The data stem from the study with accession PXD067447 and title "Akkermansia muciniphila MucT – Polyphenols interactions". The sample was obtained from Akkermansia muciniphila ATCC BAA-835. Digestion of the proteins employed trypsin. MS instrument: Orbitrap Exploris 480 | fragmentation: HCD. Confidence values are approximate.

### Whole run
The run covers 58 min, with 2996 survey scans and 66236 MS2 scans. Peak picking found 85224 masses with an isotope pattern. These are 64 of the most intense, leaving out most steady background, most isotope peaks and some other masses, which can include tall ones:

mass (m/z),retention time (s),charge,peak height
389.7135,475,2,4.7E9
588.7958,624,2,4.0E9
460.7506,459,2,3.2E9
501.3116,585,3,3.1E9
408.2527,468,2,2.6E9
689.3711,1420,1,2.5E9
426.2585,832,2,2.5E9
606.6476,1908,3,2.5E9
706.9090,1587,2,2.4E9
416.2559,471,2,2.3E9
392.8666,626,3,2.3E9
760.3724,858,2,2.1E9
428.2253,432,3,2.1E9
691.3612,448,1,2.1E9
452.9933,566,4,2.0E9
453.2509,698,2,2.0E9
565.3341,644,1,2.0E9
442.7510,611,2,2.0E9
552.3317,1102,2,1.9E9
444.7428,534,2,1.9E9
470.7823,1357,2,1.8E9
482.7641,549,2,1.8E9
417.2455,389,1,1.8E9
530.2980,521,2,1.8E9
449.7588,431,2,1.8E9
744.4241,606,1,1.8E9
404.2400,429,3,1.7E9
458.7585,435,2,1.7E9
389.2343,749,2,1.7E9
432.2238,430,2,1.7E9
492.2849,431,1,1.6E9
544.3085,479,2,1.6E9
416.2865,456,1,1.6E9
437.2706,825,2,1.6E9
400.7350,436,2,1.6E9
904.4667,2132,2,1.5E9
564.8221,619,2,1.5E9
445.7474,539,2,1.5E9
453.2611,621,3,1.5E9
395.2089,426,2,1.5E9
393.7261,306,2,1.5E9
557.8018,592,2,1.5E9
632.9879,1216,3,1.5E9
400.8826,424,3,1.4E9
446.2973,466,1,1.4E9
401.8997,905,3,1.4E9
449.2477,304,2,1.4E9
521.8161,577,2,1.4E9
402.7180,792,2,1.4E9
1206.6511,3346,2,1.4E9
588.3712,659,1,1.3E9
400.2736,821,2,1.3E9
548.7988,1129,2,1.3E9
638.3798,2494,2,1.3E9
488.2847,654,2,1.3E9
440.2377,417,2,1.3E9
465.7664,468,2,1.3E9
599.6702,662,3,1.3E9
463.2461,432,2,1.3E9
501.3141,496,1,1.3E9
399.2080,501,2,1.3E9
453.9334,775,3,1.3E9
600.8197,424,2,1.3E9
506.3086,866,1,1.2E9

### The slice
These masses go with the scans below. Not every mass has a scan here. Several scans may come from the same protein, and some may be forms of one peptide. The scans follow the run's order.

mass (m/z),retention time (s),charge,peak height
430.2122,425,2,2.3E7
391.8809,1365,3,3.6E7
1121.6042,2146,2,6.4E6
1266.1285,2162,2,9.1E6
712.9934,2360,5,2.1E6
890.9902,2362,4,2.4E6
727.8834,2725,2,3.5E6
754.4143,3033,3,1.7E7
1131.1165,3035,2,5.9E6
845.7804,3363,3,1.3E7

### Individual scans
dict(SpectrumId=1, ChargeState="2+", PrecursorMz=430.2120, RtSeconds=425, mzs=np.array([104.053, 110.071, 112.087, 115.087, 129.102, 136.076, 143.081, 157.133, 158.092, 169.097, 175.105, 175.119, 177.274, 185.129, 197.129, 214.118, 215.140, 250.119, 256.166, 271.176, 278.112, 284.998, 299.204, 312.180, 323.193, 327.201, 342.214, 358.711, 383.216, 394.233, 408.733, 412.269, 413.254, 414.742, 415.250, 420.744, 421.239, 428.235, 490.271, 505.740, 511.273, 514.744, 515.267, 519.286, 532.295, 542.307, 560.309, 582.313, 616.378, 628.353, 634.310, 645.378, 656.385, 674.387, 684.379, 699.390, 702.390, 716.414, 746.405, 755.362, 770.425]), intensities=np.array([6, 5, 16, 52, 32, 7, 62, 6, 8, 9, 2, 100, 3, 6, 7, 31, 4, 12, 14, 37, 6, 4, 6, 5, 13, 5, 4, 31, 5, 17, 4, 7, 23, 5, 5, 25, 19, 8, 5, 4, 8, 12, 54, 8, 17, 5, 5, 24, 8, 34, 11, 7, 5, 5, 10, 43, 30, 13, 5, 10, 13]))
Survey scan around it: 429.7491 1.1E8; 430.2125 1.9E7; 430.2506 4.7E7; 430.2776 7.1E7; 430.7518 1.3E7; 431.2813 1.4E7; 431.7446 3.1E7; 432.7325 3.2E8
Putative IDs:
- NYAQAHR 99%
Fragment assignments: 110.071 is Imm-H, 112.087 is Imm-R-NH3, 136.076 is Imm-Y, 158.092 is y1-NH3, 175.119 is y1, 250.119 is a2, 278.112 is b2, 312.180 is y2, 383.216 is y3, 511.273 is y4, 582.313 is y5
Likely interfering peptide: AAALSNRR (2+, m/z 429.75): 143.081 is b2, 214.118 is b3, 327.201 is b4, 532.295 is y4, 645.378 is y5, 684.379 is b7, 716.414 is y6

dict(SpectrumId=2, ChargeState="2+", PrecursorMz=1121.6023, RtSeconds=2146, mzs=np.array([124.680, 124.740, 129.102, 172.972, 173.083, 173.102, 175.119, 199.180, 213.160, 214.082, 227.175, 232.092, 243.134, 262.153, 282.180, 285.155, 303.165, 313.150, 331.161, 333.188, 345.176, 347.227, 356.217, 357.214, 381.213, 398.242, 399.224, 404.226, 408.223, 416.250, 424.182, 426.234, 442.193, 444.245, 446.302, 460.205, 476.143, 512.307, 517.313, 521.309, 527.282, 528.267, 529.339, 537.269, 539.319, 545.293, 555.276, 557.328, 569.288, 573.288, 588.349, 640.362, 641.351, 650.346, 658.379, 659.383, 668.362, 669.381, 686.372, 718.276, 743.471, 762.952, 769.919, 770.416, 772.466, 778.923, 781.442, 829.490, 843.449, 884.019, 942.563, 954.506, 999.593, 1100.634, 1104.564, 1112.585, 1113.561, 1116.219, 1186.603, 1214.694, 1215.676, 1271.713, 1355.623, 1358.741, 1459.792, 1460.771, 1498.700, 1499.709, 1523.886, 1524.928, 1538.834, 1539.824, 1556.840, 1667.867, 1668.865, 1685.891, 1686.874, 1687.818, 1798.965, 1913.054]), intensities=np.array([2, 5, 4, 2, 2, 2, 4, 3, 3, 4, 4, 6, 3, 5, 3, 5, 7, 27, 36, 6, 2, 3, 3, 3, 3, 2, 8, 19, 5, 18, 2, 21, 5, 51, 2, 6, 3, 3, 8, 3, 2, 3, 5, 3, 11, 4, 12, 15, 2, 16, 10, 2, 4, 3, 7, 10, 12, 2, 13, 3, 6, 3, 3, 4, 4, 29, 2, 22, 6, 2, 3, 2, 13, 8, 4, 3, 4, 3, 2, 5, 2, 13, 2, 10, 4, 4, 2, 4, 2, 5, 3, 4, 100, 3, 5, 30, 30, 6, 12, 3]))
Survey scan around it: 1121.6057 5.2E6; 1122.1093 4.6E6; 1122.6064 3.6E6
Putative IDs:
- SGSVIIEPTSGNTGIGLAAIAASR 99%
Fragment assignments: 175.119 is y1, 199.180 is internal II-CO, 213.160 is internal VI, 214.082 is b3-H2O, 227.175 is internal II, 232.092 is b3, 243.134 is internal IE, 262.153 is y2, 303.165 is a4, 313.150 is b4-H2O, 331.161 is b4, 333.188 is y3, 356.217 is internal IIE, 357.214 is internal GSVI, 404.226 is y4, 416.250 is a5, 426.234 is b5-H2O, 444.245 is b5, 517.313 is y5, 539.319 is b6-H2O, 557.328 is b6, 588.349 is y6, 658.379 is a7, 659.383 is y7, 668.362 is b7-H2O, 686.372 is b7, 769.919 is y17-H2O^2, 770.416 is y17-NH3^2, 772.466 is y8, 778.923 is y17^2, 829.490 is y9, 843.449 is y18^2, 942.563 is y10, 999.593 is y11, 1100.634 is y12, 1214.694 is y13, 1271.713 is y14, 1358.741 is y15, 1459.792 is y16, 1538.834 is y17-H2O, 1539.824 is y17-NH3, 1556.840 is y17, 1667.867 is y18-H2O, 1668.865 is y18-NH3, 1685.891 is y18, 1798.965 is y19

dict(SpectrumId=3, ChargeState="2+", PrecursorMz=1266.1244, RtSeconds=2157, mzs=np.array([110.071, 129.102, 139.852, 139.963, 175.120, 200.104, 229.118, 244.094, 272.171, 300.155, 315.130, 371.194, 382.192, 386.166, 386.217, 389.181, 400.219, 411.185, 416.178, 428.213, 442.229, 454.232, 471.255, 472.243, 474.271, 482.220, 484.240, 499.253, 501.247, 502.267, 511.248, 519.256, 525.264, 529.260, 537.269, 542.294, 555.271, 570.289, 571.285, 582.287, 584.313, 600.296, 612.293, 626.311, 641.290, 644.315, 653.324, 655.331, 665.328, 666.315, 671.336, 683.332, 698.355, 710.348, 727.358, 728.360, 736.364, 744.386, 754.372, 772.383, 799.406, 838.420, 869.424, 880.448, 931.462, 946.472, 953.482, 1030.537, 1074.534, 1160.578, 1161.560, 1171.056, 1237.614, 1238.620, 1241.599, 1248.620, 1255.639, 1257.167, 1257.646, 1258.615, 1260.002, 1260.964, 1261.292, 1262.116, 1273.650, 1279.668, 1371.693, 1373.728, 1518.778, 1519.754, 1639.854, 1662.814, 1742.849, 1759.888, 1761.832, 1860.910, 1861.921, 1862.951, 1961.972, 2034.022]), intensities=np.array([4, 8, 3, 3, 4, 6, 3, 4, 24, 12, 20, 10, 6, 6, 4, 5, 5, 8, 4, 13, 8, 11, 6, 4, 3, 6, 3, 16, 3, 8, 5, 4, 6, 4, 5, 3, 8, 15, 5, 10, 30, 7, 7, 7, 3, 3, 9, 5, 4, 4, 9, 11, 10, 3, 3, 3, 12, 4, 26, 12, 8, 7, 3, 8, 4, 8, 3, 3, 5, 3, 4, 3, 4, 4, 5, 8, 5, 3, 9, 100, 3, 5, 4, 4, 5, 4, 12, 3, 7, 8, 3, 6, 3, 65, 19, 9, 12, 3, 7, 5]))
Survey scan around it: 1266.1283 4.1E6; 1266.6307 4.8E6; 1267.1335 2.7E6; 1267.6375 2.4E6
Putative IDs:
- AQDLAATTPGSFIPSQFTNPTNPR 90%
Fragment assignments: 175.120 is y1, 200.104 is b2, 229.118 is internal DL, 244.094 is internal QD, 272.171 is y2, 300.155 is internal DLA, 315.130 is b3, 371.194 is internal DLAA, 386.217 is y3, 389.181 is internal PGSF, 400.219 is a4, 411.185 is b4-NH3, 428.213 is b4, 471.255 is a5, 482.220 is b5-NH3, 499.253 is b5, 502.267 is internal PGSFI, 542.294 is a6, 570.289 is b6, 584.313 is y5, 653.324 is b7-H2O, 671.336 is b7, 698.355 is y6, 744.386 is a8, 754.372 is b8-H2O, 772.383 is b8, 799.406 is y7, 869.424 is b9, 880.448 is y16^2, 946.472 is y8, 1074.534 is y9, 1160.578 is b12, 1161.560 is y10, 1241.599 is y11-NH3, 1255.639 is b13-H2O, 1258.615 is y11, 1273.650 is b13, 1371.693 is y12, 1518.778 is y13, 1662.814 is y15, 1742.849 is y16-NH3, 1759.888 is y16, 1860.910 is y17, 1861.921 is y17 iso1, 1961.972 is y18

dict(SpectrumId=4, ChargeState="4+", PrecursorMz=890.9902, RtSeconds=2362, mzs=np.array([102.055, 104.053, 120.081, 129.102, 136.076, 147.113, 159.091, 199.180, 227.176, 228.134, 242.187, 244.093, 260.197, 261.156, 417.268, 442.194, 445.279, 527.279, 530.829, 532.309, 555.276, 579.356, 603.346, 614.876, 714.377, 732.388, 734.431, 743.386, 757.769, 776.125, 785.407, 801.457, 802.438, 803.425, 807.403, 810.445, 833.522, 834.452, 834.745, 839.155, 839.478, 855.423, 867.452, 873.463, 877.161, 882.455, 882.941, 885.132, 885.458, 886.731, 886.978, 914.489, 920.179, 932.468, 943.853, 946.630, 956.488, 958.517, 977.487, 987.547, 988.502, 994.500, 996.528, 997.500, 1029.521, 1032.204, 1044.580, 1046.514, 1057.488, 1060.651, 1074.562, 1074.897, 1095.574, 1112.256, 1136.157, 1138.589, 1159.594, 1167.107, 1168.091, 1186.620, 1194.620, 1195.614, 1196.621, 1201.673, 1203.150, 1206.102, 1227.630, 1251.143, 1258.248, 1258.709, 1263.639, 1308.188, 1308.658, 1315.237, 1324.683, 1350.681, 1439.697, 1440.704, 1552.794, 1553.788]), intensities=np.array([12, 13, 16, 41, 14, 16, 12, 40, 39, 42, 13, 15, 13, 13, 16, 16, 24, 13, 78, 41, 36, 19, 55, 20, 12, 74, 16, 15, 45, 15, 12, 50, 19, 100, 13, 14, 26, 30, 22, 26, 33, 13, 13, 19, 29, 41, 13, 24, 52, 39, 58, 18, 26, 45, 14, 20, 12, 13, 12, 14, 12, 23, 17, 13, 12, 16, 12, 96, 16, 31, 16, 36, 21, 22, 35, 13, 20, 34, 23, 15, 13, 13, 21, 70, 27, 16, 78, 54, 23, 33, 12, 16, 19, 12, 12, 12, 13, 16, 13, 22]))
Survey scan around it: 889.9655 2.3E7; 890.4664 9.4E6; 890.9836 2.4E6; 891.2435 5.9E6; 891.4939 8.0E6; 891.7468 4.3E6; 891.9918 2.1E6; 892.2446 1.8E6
Putative IDs:
- LLLKLDHLNPAGSMKDRIALAMINEAEASGQLK 99%
Fragment assignments: 102.055 is Imm-E, 104.053 is Imm-M, 129.102 is y1-H2O, 147.113 is y1, 199.180 is a2, 227.176 is b2, 228.134 is internal LN, 242.187 is y2-H2O, 244.093 is internal NE, 260.197 is y2, 417.268 is b7^2, 445.279 is y4, 530.829 is b9^2, 532.309 is y5, 579.356 is b10^2, 603.346 is y6, 614.876 is b11^2, 714.377 is y7-H2O, 732.388 is y7, 757.769 is b21^3, 785.407 is y8-H2O, 801.457 is b22^3, 803.425 is y8, 833.522 is b7, 834.452 is y31^4, 839.155 is b23^3, 877.161 is b24^3, 886.731 is prec-NH3^4, 886.978 is prec-NH3^4 iso1, 920.179 is b25^3, 932.468 is y9, 943.853 is b26^3, 1046.514 is y10, 1060.651 is b9, 1074.562 is y30^3, 1074.897 is y30^3 iso1, 1112.256 is y31^3, 1136.157 is b21^2, 1138.589 is y21^2, 1159.594 is y11, 1167.107 is y22^2, 1201.673 is b22^2, 1251.143 is y24^2, 1315.237 is b24^2

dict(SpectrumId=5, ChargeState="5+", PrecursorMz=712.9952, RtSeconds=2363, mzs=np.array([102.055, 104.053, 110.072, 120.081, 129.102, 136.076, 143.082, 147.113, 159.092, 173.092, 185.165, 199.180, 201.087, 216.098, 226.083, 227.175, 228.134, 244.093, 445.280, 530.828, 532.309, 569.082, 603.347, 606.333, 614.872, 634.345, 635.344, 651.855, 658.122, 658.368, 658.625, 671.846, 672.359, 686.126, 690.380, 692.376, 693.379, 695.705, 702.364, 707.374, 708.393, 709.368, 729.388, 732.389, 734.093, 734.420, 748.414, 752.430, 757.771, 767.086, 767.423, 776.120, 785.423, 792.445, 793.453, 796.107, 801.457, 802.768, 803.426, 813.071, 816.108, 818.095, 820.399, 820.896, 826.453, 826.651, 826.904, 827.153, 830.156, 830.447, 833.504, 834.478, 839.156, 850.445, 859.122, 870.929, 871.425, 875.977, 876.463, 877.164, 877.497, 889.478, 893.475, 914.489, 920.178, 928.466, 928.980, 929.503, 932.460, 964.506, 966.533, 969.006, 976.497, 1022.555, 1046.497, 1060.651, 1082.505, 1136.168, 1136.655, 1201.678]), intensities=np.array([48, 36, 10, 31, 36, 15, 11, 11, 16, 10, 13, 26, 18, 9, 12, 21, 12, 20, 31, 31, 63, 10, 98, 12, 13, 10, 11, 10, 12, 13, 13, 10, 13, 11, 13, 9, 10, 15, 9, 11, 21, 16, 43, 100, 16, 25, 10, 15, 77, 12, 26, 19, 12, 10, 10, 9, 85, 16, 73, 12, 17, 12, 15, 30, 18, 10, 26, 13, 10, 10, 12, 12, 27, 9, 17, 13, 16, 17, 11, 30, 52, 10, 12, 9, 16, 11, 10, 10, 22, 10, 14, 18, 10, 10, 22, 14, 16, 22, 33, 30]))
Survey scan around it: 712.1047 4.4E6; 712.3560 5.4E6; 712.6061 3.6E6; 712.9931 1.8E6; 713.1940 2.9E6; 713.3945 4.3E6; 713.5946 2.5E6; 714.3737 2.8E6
The same neutral mass as scan 4, at another charge and at about the same time. The peaks in common include scan 4's y1, y4, y5, y6, y7, y8, y9 and y10.
Putative IDs:
- LLLKLDHLNPAGSMKDRIALAMINEAEASGQLK 90%
Fragment assignments: 102.055 is Imm-E, 104.053 is Imm-M, 110.072 is Imm-H, 129.102 is y1-H2O, 147.113 is y1, 173.092 is internal EA-CO, 199.180 is a2, 201.087 is internal EA, 216.098 is internal AGS, 226.083 is internal NE-H2O, 227.175 is b2, 228.134 is internal LN, 244.093 is internal NE, 445.280 is y4, 530.828 is b9^2, 532.309 is y5, 603.347 is y6, 614.872 is b11^2, 690.380 is y32^5, 732.389 is y7, 734.093 is b20^3, 752.430 is b14^2, 757.771 is b21^3, 785.423 is y8-H2O, 801.457 is b22^3, 803.426 is y8, 839.156 is b23^3, 877.164 is b24^3, 877.497 is b24^3 iso1, 920.178 is b25^3, 932.460 is y9, 1046.497 is y10, 1060.651 is b9, 1136.168 is b21^2, 1201.678 is b22^2

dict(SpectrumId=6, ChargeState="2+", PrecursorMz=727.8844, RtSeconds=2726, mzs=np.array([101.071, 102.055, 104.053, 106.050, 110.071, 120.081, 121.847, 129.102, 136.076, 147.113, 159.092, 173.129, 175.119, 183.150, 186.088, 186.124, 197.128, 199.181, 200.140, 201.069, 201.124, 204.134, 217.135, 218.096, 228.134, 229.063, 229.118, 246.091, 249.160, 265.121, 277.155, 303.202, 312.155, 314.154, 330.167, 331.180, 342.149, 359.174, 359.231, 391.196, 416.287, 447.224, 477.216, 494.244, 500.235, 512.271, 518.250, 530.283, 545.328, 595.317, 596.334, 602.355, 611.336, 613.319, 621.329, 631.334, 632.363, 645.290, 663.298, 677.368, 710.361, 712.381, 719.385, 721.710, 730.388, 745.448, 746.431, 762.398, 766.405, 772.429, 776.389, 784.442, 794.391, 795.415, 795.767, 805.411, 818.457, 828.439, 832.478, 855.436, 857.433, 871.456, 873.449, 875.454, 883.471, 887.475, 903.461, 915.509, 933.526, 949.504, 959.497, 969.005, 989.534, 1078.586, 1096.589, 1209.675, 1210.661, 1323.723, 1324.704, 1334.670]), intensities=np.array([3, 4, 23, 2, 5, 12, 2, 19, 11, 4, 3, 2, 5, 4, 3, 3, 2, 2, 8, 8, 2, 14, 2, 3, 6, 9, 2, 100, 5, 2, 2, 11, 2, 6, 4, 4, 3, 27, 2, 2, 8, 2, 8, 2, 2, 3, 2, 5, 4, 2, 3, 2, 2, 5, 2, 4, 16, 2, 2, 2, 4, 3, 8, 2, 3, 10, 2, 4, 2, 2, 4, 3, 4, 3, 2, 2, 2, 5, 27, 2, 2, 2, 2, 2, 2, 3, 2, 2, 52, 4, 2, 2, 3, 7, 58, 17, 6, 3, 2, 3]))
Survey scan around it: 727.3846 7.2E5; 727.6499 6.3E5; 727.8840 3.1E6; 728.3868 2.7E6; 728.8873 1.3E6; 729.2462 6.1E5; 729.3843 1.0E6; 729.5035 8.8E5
Putative IDs:
- MNIYTSISELVGK 99%
Fragment assignments: 102.055 is Imm-E, 104.053 is Imm-M, 129.102 is y1-H2O, 136.076 is Imm-Y, 147.113 is y1, 173.129 is internal SI-CO, 186.124 is y2-H2O, 200.140 is internal NI-CO, 201.124 is internal SI, 204.134 is y2, 218.096 is a2, 228.134 is internal NI, 229.063 is b2-NH3, 246.091 is b2, 249.160 is internal IY-CO, 265.121 is internal YT, 277.155 is internal IY, 303.202 is y3, 312.155 is internal ISE-H2O, 330.167 is internal ISE, 331.180 is a3, 342.149 is b3-NH3, 359.174 is b3, 391.196 is internal NIY, 416.287 is y4, 545.328 is y5, 596.334 is y11-H2O^2, 632.363 is y6, 745.448 is y7, 832.478 is y8, 915.509 is y9-H2O, 933.526 is y9, 1078.586 is y10-H2O, 1096.589 is y10, 1209.675 is y11, 1323.723 is y12

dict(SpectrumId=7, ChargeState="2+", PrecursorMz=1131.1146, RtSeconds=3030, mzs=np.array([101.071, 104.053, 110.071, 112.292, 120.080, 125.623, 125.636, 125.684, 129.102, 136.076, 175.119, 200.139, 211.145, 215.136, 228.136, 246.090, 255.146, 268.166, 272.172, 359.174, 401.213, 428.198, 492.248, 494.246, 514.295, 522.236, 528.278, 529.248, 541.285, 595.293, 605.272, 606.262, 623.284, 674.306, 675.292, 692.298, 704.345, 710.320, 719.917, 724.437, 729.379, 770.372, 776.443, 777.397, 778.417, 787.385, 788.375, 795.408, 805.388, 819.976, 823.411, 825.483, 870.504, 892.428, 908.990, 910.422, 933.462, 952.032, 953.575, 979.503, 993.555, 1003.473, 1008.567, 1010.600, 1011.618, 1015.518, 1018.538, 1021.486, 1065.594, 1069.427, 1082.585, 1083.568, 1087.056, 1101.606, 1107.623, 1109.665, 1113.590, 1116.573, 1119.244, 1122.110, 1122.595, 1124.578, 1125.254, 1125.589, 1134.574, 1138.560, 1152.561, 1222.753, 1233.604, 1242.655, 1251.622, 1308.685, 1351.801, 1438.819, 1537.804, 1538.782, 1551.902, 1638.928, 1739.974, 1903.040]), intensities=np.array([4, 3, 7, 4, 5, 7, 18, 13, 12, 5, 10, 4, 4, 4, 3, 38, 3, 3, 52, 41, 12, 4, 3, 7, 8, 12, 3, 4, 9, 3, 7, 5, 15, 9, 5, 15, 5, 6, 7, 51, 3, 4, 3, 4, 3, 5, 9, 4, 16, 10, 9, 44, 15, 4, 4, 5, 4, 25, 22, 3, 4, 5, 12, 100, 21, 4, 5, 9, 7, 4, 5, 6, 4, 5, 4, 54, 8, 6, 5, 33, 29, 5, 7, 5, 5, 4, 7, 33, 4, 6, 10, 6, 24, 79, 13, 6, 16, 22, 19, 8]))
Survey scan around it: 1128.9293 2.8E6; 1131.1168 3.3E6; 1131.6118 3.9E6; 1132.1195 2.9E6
Relative to scan 6, this peptide measures about 806.46 Da heavier. The peaks in common include that scan's b2 and b3. Shifted by that mass: scan 6's y1 to 953.575 (y8 here), y2 to 1010.600 (y9 here), y3 to 1109.665 (y10 here), y4 to 1222.753 (y11 here), y5 to 1351.801 (y12 here).
Putative IDs:
- MNIYTSISELVGKTPLLEPR 99%
Fragment assignments: 104.053 is Imm-M, 136.076 is Imm-Y, 175.119 is y1, 200.139 is internal NI-CO, 211.145 is internal PL, 228.136 is internal NI, 246.090 is b2, 255.146 is y2-NH3, 272.172 is y2, 359.174 is b3, 401.213 is y3, 492.248 is internal NIYT, 494.246 is a4, 514.295 is y4, 522.236 is b4, 595.293 is a5, 605.272 is b5-H2O, 606.262 is b5-NH3, 623.284 is b5, 692.298 is b6-H2O, 710.320 is b6, 719.917 is y13^2, 724.437 is y6, 795.408 is a7, 805.388 is b7-H2O, 819.976 is y15^2, 823.411 is b7, 825.483 is y7, 870.504 is y16^2, 892.428 is b8-H2O, 910.422 is b8, 952.032 is y17^2, 953.575 is y8, 993.555 is y9-NH3, 1008.567 is y18^2, 1010.600 is y9, 1065.594 is y19^2, 1109.665 is y10, 1122.110 is prec-H2O^2, 1122.595 is prec-NH3^2, 1152.561 is b10, 1222.753 is y11, 1233.604 is b11-H2O, 1251.622 is b11, 1351.801 is y12, 1438.819 is y13, 1537.804 is b14, 1551.902 is y14, 1638.928 is y15, 1739.974 is y16, 1903.040 is y17

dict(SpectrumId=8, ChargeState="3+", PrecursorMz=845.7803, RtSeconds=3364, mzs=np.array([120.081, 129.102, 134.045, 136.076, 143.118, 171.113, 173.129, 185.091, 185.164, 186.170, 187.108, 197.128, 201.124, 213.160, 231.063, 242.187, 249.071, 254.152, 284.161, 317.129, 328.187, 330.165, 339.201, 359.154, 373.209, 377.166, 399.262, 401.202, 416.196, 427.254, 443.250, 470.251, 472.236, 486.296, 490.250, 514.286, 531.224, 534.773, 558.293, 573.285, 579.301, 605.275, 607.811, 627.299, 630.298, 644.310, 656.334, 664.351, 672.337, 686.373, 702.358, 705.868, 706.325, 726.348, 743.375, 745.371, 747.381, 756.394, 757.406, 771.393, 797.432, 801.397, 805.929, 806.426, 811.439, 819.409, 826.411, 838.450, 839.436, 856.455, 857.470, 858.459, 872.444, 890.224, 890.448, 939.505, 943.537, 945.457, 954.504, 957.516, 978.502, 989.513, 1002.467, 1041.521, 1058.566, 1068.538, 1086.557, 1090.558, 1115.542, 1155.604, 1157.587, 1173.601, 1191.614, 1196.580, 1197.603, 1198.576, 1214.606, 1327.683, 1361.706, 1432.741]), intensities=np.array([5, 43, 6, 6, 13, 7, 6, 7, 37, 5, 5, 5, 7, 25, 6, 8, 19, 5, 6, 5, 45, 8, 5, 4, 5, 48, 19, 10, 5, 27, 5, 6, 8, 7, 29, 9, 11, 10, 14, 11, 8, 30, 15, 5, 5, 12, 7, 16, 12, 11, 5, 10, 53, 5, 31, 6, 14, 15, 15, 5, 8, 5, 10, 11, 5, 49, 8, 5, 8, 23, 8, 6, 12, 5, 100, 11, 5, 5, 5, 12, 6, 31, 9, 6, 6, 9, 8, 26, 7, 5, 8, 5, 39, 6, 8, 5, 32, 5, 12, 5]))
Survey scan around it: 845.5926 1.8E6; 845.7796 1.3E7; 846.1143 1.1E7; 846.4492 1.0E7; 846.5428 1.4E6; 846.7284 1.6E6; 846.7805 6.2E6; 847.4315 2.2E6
Putative IDs: no confident match

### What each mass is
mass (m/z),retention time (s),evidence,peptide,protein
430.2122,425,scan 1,NYAQAHR,cysteine synthase (B2URP0)
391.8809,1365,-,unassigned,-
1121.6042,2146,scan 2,SGSVIIEPTSGNTGIGLAAIAASR,cysteine synthase (B2URP0)
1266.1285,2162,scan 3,AQDLAATTPGSFIPSQFTNPTNPR,cysteine synthase (B2URP0)
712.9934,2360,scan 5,LLLKLDHLNPAGSMKDRIALAMINEAEASGQLK,cysteine synthase (B2URP0)
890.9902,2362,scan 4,LLLKLDHLNPAGSMKDRIALAMINEAEASGQLK,cysteine synthase (B2URP0)
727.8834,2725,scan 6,MNIYTSISELVGK,cysteine synthase (B2URP0)
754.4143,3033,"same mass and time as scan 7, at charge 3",MNIYTSISELVGKTPLLEPR,cysteine synthase (B2URP0)
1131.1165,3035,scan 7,MNIYTSISELVGKTPLLEPR,cysteine synthase (B2URP0)
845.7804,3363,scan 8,unassigned,-

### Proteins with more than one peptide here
- Scans 1, 2, 3, 4, 5, 6 and 7: 6 peptides of cysteine synthase (Amuc_1301, B2URP0). These scans cover residues 1-27, 32-88 and 131-154 of its 309 residues.